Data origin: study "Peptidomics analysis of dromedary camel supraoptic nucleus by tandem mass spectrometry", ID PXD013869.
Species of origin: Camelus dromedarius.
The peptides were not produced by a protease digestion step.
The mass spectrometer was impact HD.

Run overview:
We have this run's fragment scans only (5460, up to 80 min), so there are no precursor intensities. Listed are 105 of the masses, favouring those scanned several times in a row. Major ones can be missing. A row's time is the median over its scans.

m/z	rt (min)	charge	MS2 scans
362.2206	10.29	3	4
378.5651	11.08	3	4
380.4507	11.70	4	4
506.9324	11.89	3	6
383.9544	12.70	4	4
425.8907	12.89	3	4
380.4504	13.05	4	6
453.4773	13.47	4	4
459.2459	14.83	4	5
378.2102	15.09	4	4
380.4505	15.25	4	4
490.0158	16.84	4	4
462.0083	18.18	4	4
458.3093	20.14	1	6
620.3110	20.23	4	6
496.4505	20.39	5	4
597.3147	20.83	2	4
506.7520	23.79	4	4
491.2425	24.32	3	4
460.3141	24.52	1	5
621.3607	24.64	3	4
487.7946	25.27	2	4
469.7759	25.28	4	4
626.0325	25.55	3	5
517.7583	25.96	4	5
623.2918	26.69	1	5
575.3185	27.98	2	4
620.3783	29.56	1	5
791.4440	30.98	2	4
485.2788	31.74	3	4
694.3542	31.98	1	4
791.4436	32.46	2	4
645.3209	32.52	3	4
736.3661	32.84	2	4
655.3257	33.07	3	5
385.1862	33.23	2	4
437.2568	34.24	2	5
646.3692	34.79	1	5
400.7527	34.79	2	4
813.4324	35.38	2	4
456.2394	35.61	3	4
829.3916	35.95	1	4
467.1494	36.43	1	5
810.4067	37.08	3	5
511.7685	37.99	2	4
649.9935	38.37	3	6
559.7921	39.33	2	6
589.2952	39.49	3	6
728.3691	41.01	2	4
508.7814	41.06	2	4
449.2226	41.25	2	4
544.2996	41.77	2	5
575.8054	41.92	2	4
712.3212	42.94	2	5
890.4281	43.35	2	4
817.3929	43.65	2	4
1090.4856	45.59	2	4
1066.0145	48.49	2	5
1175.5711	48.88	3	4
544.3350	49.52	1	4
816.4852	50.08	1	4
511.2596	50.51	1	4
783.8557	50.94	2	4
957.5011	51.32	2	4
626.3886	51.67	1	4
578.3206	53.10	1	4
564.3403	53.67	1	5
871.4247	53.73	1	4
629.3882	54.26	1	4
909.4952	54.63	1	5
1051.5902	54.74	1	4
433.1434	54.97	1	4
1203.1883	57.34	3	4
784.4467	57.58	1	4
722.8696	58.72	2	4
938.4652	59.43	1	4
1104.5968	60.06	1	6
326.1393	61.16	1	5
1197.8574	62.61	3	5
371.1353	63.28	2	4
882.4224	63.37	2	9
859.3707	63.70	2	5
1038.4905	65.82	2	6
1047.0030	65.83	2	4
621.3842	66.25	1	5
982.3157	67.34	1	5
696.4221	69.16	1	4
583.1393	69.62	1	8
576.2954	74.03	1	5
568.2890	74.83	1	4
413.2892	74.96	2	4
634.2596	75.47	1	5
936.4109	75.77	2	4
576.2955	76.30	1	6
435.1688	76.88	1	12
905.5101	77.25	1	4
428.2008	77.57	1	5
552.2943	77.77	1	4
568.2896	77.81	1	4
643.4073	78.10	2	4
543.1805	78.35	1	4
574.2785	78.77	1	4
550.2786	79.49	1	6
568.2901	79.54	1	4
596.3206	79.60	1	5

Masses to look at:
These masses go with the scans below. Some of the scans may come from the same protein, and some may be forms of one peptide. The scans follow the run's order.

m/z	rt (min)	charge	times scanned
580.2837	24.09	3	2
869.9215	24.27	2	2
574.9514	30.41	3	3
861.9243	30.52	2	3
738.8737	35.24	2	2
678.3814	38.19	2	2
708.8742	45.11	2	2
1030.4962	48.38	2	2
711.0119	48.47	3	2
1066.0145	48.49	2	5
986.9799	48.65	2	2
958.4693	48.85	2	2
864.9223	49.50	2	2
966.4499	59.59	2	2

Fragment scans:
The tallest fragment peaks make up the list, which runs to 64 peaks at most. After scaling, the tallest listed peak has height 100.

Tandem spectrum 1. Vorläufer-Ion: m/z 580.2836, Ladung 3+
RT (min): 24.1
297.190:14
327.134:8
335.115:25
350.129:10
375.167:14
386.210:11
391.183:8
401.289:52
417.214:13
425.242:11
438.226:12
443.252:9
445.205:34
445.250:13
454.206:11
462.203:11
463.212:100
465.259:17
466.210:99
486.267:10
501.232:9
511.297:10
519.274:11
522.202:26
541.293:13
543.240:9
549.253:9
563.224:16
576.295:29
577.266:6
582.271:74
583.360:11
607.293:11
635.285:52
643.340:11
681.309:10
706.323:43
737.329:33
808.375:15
Hits:
#1 PYNM(+15.99)LAPKATSGTKED (secure)
From: Cytochrome c oxidase subunit 5B, mitochondrial (Cadr_000029869, A0A5N4CDV7)
Marked peaks:
- int. APK, 297.190
- b3, 375.167
- y3, 391.183
- b4, 522.202
- y5, 549.253
- a5, 607.293
- b5, 635.285
- b6, 706.323
- y7, 737.329
- y8, 808.375

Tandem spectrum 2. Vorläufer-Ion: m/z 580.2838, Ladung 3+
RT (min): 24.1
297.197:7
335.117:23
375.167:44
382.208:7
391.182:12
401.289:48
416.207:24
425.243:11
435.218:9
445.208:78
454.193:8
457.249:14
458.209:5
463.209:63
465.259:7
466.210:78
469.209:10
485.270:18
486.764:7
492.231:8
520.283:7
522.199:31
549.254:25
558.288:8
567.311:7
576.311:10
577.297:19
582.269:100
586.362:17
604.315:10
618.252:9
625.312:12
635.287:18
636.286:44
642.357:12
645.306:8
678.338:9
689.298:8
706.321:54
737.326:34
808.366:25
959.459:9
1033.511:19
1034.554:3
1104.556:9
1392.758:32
Same precursor as scan 1 and at about the same time. Shared peaks include scan 1's b3, b4, b5, b6, y3, y5, y7 and y8.
Hits:
#1 PYNM(+15.99)LAPKATSGTKED (secure)
From: Cytochrome c oxidase subunit 5B, mitochondrial (Cadr_000029869, A0A5N4CDV7)
Marked peaks:
- b3, 375.167
- y3, 391.182
- int. PKATS, 485.270
- y4, 492.231
- b4, 522.199
- y5, 549.254
- b5-NH3, 618.252
- b5, 635.287
- y6, 636.286
- b6-NH3, 689.298
- b6, 706.321
- y7, 737.326
- y8, 808.366
- y10, 1033.511
- y11, 1104.556

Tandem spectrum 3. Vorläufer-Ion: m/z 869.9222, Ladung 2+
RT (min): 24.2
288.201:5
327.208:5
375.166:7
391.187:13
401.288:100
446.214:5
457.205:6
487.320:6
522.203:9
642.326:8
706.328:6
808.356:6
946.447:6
The same neutral mass as scan 2, at another charge and at about the same time. The peaks in common include that scan's b3, b4, b6, y3 and y8.
Hits:
#1 PYNM(+15.99)LAPKATSGTKED (probable)
From: Cytochrome c oxidase subunit 5B, mitochondrial (Cadr_000029869, A0A5N4CDV7)
Marked peaks:
- b3, 375.166
- y3, 391.187
- b4, 522.203
- b6-CH4SO, 642.326
- b6, 706.328
- y8, 808.356

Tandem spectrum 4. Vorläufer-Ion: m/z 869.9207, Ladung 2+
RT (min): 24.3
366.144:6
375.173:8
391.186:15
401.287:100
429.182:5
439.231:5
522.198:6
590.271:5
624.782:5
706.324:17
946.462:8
Same neutral mass as scan 1, in a different charge state and at about the same time. The peaks in common include that scan's b3, b4, b6 and y3.
Hits:
#1 PYNM(+15.99)LAPKATSGTKED (probable)
From: Cytochrome c oxidase subunit 5B, mitochondrial (Cadr_000029869, A0A5N4CDV7)
Marked peaks:
- b3, 375.173
- y3, 391.186
- b4, 522.198
- b6, 706.324

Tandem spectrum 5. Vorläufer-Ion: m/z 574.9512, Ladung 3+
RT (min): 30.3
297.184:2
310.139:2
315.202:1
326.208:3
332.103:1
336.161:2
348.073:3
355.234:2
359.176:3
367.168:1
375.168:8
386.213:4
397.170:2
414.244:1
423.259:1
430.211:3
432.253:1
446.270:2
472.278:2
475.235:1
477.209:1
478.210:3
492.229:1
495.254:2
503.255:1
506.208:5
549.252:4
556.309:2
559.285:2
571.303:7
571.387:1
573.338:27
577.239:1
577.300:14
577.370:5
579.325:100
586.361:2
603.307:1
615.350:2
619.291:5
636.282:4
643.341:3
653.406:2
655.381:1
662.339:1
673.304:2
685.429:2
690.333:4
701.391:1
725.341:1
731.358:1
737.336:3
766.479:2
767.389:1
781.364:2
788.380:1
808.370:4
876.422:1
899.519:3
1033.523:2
Against scan 4, the neutral mass is about 16.00 Da lighter. Recurring here: scan 4's b3. Moved by the same mass: scan 4's b4 to 506.208, b6 to 690.333.
Hits:
#1 PYNMLAPKATSGTKED (secure)
From: Cytochrome c oxidase subunit 5B, mitochondrial (Cadr_000029869, A0A5N4CDV7)
Marked peaks:
- b3, 375.168
- a4, 478.210
- y4, 492.229
- b4, 506.208
- y5, 549.252
- b5, 619.291
- y6, 636.282
- a6, 662.339
- b6-NH3, 673.304
- b6, 690.333
- y7, 737.336
- y8, 808.370
- y10, 1033.523

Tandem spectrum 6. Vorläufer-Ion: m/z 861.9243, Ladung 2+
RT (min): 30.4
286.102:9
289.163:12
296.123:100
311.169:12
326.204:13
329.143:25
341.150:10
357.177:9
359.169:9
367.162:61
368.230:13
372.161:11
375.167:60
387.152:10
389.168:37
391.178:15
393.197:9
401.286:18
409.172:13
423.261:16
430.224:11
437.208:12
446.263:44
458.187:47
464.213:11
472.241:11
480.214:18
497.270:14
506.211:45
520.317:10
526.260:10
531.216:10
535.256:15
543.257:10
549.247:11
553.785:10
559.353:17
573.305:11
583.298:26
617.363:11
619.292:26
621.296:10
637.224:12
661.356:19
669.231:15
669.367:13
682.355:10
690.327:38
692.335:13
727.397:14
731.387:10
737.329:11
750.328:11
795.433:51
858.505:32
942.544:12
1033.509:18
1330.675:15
Same neutral mass as scan 5, at another charge and at about the same time. Shared peaks include scan 5's b3, b4, b5, b6, y5, y7 and y10.
Hits:
#1 PYNMLAPKATSGTKED (probable)
From: Cytochrome c oxidase subunit 5B, mitochondrial (Cadr_000029869, A0A5N4CDV7)
Marked peaks:
- int. APKA, 368.230
- b3, 375.167
- y3, 391.178
- b4, 506.211
- y5, 549.247
- b5, 619.292
- b6, 690.327
- y7, 737.329
- y10, 1033.509
- y13-H2O, 1330.675

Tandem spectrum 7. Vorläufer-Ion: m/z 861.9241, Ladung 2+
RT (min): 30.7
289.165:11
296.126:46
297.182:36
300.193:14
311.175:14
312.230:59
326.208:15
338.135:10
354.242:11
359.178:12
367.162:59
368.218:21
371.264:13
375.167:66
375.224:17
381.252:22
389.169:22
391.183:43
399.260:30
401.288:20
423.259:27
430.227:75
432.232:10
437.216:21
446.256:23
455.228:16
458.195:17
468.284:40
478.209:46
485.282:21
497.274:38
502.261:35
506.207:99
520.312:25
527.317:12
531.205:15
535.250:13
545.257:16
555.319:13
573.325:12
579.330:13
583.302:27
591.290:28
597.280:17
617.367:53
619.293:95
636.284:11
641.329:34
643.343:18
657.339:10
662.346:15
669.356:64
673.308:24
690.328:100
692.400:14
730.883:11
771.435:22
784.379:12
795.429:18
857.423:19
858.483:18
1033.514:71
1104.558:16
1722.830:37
Same precursor as scan 6 and at about the same time. Shared peaks include that scan's b3, b4, b5, b6, y3 and y10.
Hits:
#1 PYNMLAPKATSGTKED (probable)
From: Cytochrome c oxidase subunit 5B, mitochondrial (Cadr_000029869, A0A5N4CDV7)
Marked peaks:
- int. NML, 359.178
- b3, 375.167
- y3, 391.183
- a4, 478.209
- b4, 506.207
- b5, 619.293
- y6, 636.284
- b6-NH3, 673.308
- b6, 690.328
- b14^2+, 730.883
- y10, 1033.514
- y11, 1104.558
- prec, 1722.830

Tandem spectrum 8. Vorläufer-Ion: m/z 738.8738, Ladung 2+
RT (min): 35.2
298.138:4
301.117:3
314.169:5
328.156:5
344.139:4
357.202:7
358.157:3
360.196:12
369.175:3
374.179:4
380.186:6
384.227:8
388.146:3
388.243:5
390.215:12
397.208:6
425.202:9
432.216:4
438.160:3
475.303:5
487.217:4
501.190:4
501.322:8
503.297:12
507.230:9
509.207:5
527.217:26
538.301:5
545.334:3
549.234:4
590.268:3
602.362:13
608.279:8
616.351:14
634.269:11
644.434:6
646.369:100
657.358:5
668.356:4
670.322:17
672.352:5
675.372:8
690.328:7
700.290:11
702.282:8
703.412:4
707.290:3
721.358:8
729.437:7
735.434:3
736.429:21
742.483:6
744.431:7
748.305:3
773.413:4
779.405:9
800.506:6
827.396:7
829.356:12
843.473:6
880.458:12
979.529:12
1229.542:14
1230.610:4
Hits:
#1 MKKLDLNSDGQLD (probable)
From: Protein S100 (Cadr_000024812, A0A5N4CPZ2)
Marked peaks:
- y3-NH3, 358.157
- b3, 388.243
- y4, 432.216
- b4, 501.322
- b5, 616.351
- y6, 634.269
- b12^2+, 672.352
- b6, 729.437
- y7, 748.305
- b7, 843.473
- b11, 1230.610

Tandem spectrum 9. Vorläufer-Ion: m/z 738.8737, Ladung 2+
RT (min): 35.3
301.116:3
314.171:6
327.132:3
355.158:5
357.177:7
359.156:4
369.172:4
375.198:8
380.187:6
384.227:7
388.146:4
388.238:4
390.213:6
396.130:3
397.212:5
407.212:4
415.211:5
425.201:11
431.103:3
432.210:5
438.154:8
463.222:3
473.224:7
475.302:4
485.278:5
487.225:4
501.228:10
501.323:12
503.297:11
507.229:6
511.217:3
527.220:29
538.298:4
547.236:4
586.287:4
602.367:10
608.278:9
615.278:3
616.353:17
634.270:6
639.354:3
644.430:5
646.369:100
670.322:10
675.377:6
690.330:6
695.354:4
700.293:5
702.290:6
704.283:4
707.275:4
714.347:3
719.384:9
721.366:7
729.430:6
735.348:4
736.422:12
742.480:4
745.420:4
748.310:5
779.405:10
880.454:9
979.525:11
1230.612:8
Same precursor as scan 8 and at about the same time. Shared peaks include that scan's b3, b4, b5, b6, b11, y4, y6 and y7.
Hits:
#1 MKKLDLNSDGQLD (probable)
From: Protein S100 (Cadr_000024812, A0A5N4CPZ2)
Marked peaks:
- y3-H2O, 357.177
- b3, 388.238
- y4, 432.210
- b4, 501.323
- y5, 547.236
- b5, 616.353
- y6, 634.270
- b6, 729.430
- y7, 748.310
- b11, 1230.612

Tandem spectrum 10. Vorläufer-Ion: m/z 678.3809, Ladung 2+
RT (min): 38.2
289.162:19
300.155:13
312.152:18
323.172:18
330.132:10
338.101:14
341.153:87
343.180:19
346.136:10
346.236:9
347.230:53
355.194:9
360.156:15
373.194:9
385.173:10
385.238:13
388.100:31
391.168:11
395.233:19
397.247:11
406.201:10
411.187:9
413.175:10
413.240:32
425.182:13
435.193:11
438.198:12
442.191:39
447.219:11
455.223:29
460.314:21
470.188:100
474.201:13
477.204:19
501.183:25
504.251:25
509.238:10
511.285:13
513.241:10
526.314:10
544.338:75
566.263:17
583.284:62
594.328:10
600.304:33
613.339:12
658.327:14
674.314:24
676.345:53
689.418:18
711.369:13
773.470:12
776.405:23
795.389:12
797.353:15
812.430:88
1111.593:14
Hits:
#1 PGVSNQKTPTTIL (secure)
From: Heat shock 70 kDa protein 12A (Cadr_000009593, A0A5N4DIA3)
Marked peaks:
- int. TPT, 300.155
- b4-H2O, 323.172
- y3, 346.236
- int. PTTI, 413.240
- b5-NH3, 438.198
- b5, 455.223
- y5-H2O, 526.314
- y5, 544.338
- b6-NH3, 566.263
- b6, 583.284
- b7, 711.369
- y7, 773.470
- b8-NH3, 795.389
- b8, 812.430
- b11, 1111.593

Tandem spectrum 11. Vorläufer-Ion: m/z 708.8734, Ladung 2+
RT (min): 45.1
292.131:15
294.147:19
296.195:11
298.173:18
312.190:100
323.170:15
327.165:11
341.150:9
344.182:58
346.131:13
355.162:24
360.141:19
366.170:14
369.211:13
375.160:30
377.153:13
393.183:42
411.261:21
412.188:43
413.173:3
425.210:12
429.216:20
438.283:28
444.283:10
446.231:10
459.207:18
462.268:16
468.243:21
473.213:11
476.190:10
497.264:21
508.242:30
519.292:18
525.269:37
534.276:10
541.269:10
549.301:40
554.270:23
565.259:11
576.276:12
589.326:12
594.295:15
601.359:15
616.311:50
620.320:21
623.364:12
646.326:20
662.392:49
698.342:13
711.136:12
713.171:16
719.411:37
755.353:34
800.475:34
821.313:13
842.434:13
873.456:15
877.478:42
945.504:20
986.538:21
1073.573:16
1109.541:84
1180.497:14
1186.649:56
Hits:
#1 TVKGYLGPEQLPD (secure)
From: Malate dehydrogenase (Cadr_000023726, A0A5N4CXG3)
Marked peaks:
- b3-NH3, 312.190
- y3, 344.182
- int. PEQ, 355.162
- b4-NH3, 369.211
- int. PEQL, 468.243
- b5, 549.301
- b6, 662.392
- y6, 698.342
- b7, 719.411
- y7, 755.353
- b9, 945.504
- b10, 1073.573
- b11, 1186.649

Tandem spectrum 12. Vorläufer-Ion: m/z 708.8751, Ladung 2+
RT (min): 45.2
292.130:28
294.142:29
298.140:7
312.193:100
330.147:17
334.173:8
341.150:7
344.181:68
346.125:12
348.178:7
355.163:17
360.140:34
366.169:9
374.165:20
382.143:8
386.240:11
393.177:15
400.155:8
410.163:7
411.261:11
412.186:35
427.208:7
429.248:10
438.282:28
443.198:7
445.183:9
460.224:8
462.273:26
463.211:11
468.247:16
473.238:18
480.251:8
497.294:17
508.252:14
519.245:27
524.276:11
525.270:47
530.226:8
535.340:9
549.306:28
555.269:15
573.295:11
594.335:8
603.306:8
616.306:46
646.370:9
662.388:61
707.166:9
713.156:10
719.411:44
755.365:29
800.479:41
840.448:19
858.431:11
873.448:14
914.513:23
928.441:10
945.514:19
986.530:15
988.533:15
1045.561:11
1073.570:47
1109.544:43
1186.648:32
Same precursor as scan 11 and at about the same time. Recurring here: that scan's b5, b6, b7, b9, b10, b11, y3 and y7.
Hits:
#1 TVKGYLGPEQLPD (secure)
From: Malate dehydrogenase (Cadr_000023726, A0A5N4CXG3)
Marked peaks:
- b3-NH3, 312.193
- y3, 344.181
- int. PEQ, 355.163
- b4, 386.240
- int. GPEQ, 412.186
- int. KGYL, 462.273
- int. PEQL, 468.247
- b5, 549.306
- b6, 662.388
- b7, 719.411
- y7, 755.365
- b9, 945.514
- b10, 1073.570
- b11, 1186.648

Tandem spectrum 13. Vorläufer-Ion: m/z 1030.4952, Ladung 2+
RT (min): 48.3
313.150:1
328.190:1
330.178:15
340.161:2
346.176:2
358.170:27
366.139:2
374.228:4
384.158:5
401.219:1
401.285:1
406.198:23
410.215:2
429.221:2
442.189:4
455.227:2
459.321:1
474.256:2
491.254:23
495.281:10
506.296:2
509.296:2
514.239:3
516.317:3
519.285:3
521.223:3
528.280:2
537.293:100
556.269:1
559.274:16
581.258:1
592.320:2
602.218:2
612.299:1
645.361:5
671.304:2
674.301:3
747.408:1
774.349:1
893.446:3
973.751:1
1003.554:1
Hits:
#1 SGGGVPTDEEQSTGLEREVL (probable)
From: Cytochrome c oxidase subunit 5B, mitochondrial (Cadr_000029869, A0A5N4CDV7)
Marked peaks:
- a5, 330.178
- b5-H2O, 340.161
- b5, 358.170
- b6, 455.227
- y4, 516.317
- y5, 645.361
- b8, 671.304
- y9, 1003.554

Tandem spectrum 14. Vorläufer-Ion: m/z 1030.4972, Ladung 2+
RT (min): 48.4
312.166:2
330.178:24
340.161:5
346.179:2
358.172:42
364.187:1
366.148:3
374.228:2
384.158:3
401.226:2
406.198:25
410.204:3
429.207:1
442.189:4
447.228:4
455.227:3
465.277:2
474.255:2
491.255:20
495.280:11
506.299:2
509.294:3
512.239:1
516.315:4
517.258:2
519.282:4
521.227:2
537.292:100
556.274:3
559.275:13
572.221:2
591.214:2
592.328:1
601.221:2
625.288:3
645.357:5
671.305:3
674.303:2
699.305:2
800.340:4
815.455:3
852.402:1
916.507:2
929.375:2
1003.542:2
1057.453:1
The same precursor as scan 13 and at about the same time. Shared peaks include that scan's b5, b6, b8, y4, y5 and y9.
Hits:
#1 SGGGVPTDEEQSTGLEREVL (secure)
From: Cytochrome c oxidase subunit 5B, mitochondrial (Cadr_000029869, A0A5N4CDV7)
Marked peaks:
- a5, 330.178
- b5-H2O, 340.161
- b5, 358.172
- b6, 455.227
- y4, 516.315
- b7, 556.274
- int. PTDEE, 572.221
- y5, 645.357
- b8, 671.305
- b9, 800.340
- y7, 815.455
- y8, 916.507
- b10, 929.375
- y9, 1003.542
- b11, 1057.453

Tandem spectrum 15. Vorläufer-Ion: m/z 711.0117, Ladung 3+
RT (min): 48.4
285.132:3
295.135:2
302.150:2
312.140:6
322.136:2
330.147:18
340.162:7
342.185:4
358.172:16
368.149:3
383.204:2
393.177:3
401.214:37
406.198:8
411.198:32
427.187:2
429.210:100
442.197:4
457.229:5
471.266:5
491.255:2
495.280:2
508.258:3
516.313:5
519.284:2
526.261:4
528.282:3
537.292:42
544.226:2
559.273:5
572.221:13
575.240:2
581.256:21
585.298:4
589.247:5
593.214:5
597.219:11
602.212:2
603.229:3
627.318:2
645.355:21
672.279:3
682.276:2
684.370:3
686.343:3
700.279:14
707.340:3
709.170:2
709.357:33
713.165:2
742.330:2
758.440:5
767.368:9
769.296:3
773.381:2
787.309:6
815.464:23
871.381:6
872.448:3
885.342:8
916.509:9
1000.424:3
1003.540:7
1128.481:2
Relative to scan 14, this peptide measures about 71.03 Da heavier. Shared peaks include that scan's y4, y5, y7, y8 and y9. Shifted by that mass: scan 14's b5 to 429.210 (b6 here), b6 to 526.261 (b7 here), b7 to 627.318 (b8 here), b8 to 742.330 (b9 here), b9 to 871.381 (b10 here).
Hits:
#1 ASGGGVPTDEEQSTGLEREVL (secure)
From: Cytochrome c oxidase subunit 5B, mitochondrial (Cadr_000029869, A0A5N4CDV7)
Marked peaks:
- a6, 401.214
- b6-H2O, 411.198
- b6, 429.210
- b7-H2O, 508.258
- y4, 516.313
- b7, 526.261
- int. PTDEE, 572.221
- b8, 627.318
- y5, 645.355
- y12-H2O^2+, 686.343
- int. PTDEEQ, 700.279
- b9, 742.330
- y6, 758.440
- y7, 815.464
- b10, 871.381
- y8, 916.509
- b11, 1000.424
- y9, 1003.540
- b12, 1128.481

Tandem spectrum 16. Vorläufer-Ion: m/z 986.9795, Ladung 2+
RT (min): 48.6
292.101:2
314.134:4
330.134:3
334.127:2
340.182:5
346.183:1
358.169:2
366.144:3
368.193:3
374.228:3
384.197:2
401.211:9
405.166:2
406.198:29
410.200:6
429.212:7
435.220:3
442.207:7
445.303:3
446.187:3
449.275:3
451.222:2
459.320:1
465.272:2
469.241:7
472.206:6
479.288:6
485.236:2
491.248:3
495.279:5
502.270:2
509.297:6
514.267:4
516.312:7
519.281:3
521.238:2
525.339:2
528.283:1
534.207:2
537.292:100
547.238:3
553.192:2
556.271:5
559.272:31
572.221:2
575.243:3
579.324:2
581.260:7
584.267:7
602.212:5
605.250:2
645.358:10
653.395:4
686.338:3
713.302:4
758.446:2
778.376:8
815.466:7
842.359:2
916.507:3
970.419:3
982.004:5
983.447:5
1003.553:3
Relative to scan 13, this peptide measures about 87.03 Da lighter. The peaks in common include that scan's y4, y5 and y9. Moved by the same mass: that scan's b6 to 368.193 (b5 here), b8 to 584.267 (b7 here).
Hits:
#1 GGGVPTDEEQSTGLEREVL (secure)
From: Cytochrome c oxidase subunit 5B, mitochondrial (Cadr_000029869, A0A5N4CDV7)
Marked peaks:
- b5, 368.193
- b6-H2O, 451.222
- b6, 469.241
- y9^2+, 502.270
- y4, 516.312
- a7, 556.271
- b7, 584.267
- y5, 645.358
- y12-H2O^2+, 686.338
- b8, 713.302
- y6, 758.446
- y7, 815.466
- b9, 842.359
- y8, 916.507
- b10, 970.419
- y9, 1003.553

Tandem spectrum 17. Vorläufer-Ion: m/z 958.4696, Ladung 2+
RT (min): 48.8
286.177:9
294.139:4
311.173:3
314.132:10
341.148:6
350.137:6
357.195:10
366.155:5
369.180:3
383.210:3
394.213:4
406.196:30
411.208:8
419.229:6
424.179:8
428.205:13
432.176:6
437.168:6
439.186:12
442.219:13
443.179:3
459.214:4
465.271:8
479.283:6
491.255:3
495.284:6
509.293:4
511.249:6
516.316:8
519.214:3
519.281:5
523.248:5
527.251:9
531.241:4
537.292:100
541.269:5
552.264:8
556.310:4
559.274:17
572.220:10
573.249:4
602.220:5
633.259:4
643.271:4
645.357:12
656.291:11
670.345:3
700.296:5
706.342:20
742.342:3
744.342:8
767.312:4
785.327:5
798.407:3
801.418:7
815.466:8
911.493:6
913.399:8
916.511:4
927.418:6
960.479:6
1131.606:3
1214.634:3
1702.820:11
Compared with scan 16, this peptide measures about 57.02 Da lighter. Recurring here: scan 16's y4, y5, y7 and y8. Shifted by that mass: scan 16's b5 to 311.173 (b4 here), b7 to 527.251 (b6 here), b8 to 656.291 (b7 here), b9 to 785.327 (b8 here), b10 to 913.399 (b9 here).
Hits:
#1 GGVPTDEEQSTGLEREVL (secure)
From: Cytochrome c oxidase subunit 5B, mitochondrial (Cadr_000029869, A0A5N4CDV7)
Marked peaks:
- b4, 311.173
- b5-H2O, 394.213
- y4, 516.316
- b6, 527.251
- y5, 645.357
- b7, 656.291
- b8, 785.327
- y7, 815.466
- b9, 913.399
- y8, 916.511
- y10, 1131.606
- y15, 1702.820

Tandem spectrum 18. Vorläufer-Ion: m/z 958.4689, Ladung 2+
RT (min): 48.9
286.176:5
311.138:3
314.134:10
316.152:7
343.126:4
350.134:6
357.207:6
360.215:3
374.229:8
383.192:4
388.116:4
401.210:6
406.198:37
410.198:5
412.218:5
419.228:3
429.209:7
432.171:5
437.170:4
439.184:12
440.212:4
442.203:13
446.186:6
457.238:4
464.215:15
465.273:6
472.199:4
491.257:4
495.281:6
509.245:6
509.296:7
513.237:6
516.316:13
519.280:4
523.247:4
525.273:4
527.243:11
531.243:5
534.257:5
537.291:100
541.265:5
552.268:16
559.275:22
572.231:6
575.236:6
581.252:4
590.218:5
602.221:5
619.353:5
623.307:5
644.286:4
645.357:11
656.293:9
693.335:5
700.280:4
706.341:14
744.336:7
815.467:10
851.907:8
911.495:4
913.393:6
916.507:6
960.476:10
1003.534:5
Same precursor as scan 17 and at about the same time. Shared peaks include that scan's b6, b7, b9, y4, y5, y7 and y8.
Hits:
#1 GGVPTDEEQSTGLEREVL (secure)
From: Cytochrome c oxidase subunit 5B, mitochondrial (Cadr_000029869, A0A5N4CDV7)
Marked peaks:
- y3, 360.215
- b5, 412.218
- b6-H2O, 509.245
- y4, 516.316
- b6, 527.243
- y5, 645.357
- b7, 656.293
- y13-NH3^2+, 744.336
- y7, 815.467
- y15^2+, 851.907
- b9, 913.393
- y8, 916.507
- y9, 1003.534

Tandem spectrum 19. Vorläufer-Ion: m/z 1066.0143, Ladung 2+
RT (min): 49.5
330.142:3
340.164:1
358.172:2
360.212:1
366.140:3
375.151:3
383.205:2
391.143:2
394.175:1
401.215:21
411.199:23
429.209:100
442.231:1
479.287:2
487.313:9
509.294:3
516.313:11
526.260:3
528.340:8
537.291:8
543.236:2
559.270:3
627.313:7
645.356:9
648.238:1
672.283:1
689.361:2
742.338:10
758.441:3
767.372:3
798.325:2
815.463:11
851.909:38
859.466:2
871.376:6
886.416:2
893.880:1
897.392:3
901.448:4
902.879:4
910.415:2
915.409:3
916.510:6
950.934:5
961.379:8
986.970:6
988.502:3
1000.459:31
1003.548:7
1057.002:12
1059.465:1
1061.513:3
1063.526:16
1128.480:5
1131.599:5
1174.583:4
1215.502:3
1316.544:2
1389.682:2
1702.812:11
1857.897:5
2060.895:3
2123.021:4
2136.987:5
Same neutral mass as scan 15, in a different charge state. The peaks in common include scan 15's b10, b12, y4, y5, y6, y7, y8 and y9.
Hits:
#1 ASGGGVPTDEEQSTGLEREVL (secure)
From: Cytochrome c oxidase subunit 5B, mitochondrial (Cadr_000029869, A0A5N4CDV7)
Marked peaks:
- b5, 330.142
- y3, 360.212
- a6, 401.215
- b6-H2O, 411.199
- b6, 429.209
- y4, 516.313
- b7, 526.260
- b8, 627.313
- y5, 645.356
- b9, 742.338
- y6, 758.441
- y7, 815.463
- y15^2+, 851.909
- b10, 871.376
- b18^2+, 886.416
- y16^2+, 901.448
- y8, 916.510
- b19^2+, 950.934
- y19^2+, 986.970
- b20^2+, 1000.459
- y9, 1003.548
- prec-H2O^2+, 1057.002
- b12, 1128.480
- y10, 1131.599
- b13, 1215.502
- b14, 1316.544
- y12, 1389.682
- y15, 1702.812

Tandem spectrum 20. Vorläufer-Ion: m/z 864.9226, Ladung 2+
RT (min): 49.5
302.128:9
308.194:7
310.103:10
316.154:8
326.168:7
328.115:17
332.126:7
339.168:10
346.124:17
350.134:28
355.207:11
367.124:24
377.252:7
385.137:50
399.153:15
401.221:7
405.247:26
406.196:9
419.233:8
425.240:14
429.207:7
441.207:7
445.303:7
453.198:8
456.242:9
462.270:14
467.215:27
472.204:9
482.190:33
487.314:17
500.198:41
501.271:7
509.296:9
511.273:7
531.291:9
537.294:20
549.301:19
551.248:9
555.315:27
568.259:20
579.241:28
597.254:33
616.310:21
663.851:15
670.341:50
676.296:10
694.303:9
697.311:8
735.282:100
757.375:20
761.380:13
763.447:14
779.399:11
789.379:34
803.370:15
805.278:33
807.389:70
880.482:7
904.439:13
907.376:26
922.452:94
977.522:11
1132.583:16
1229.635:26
Hits:
#1 EESGPPPIPKETVDSF (secure)
From: Amino acid transporter (Cadr_000018243, A0A5N4D7L9)
Marked peaks:
- int. PPI, 308.194
- b3-H2O, 328.115
- int. SGPP, 339.168
- b3, 346.124
- y3-H2O, 350.134
- b4-H2O, 385.137
- int. PPPI, 405.247
- int. PKET, 456.242
- y4, 467.215
- a5, 472.204
- b5-H2O, 482.190
- b5, 500.198
- int. PKETV, 555.315
- y5, 568.259
- b6-H2O, 579.241
- b6, 597.254
- y12^2+, 663.851
- int. PKETVD, 670.341
- b7-H2O, 676.296
- b7, 694.303
- y6, 697.311
- b8-H2O, 789.379
- b8, 807.389
- b9, 904.439
- y8, 922.452
- y10, 1132.583
- y11, 1229.635

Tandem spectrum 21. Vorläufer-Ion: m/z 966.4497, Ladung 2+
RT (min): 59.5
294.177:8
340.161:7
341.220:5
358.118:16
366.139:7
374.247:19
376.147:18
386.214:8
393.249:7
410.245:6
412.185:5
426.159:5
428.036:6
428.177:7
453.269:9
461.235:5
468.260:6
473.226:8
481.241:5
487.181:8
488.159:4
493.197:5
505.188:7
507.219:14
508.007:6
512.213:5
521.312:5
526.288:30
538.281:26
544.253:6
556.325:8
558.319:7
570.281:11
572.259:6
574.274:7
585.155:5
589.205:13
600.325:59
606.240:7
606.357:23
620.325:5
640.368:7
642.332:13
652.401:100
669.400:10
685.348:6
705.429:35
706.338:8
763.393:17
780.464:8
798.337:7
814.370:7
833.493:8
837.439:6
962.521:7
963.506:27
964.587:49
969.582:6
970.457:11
Hits:
#1 LFLPSGTTSTSSFTEQND (probable)
From: Microtubule-associated protein 4 (Cadr_000020284, A0A5N4D0H6)
Marked peaks:
- b3, 374.247
- y3, 376.147
- y4-H2O, 487.181
- y4-NH3, 488.159
- y4, 505.188
- b5, 558.319
- y5-NH3, 589.205
- y5, 606.240

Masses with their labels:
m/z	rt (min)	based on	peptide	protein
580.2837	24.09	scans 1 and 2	PYNM(+15.99)LAPKATSGTKED	Cytochrome c oxidase subunit 5B, mitochondrial (A0A5N4CDV7)
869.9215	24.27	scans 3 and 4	PYNM(+15.99)LAPKATSGTKED	Cytochrome c oxidase subunit 5B, mitochondrial (A0A5N4CDV7)
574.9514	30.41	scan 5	PYNMLAPKATSGTKED	Cytochrome c oxidase subunit 5B, mitochondrial (A0A5N4CDV7)
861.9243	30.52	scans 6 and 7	PYNMLAPKATSGTKED	Cytochrome c oxidase subunit 5B, mitochondrial (A0A5N4CDV7)
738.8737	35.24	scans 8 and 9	MKKLDLNSDGQLD	Protein S100 (A0A5N4CPZ2)
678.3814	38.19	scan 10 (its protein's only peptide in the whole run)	PGVSNQKTPTTIL	Heat shock 70 kDa protein 12A (A0A5N4DIA3) (rests on one peptide)
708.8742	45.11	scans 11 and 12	TVKGYLGPEQLPD	Malate dehydrogenase (A0A5N4CXG3)
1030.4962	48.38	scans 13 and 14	SGGGVPTDEEQSTGLEREVL	Cytochrome c oxidase subunit 5B, mitochondrial (A0A5N4CDV7)
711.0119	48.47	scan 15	ASGGGVPTDEEQSTGLEREVL	Cytochrome c oxidase subunit 5B, mitochondrial (A0A5N4CDV7)
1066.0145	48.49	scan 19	ASGGGVPTDEEQSTGLEREVL	Cytochrome c oxidase subunit 5B, mitochondrial (A0A5N4CDV7)
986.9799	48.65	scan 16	GGGVPTDEEQSTGLEREVL	Cytochrome c oxidase subunit 5B, mitochondrial (A0A5N4CDV7)
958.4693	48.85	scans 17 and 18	GGVPTDEEQSTGLEREVL	Cytochrome c oxidase subunit 5B, mitochondrial (A0A5N4CDV7)
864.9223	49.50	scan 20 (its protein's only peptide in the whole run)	EESGPPPIPKETVDSF	Amino acid transporter (A0A5N4D7L9) (rests on one peptide)
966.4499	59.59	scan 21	LFLPSGTTSTSSFTEQND	Microtubule-associated protein 4 (A0A5N4D0H6)

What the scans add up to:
- Scans 1, 2, 3, 4, 5, 6, 7, 13, 14, 15, 16, 17, 18 and 19: 5 peptides of Cytochrome c oxidase subunit 5B, mitochondrial (Cadr_000029869, A0A5N4CDV7). These scans cover residues 32-52 and 65-80 of its 133 residues.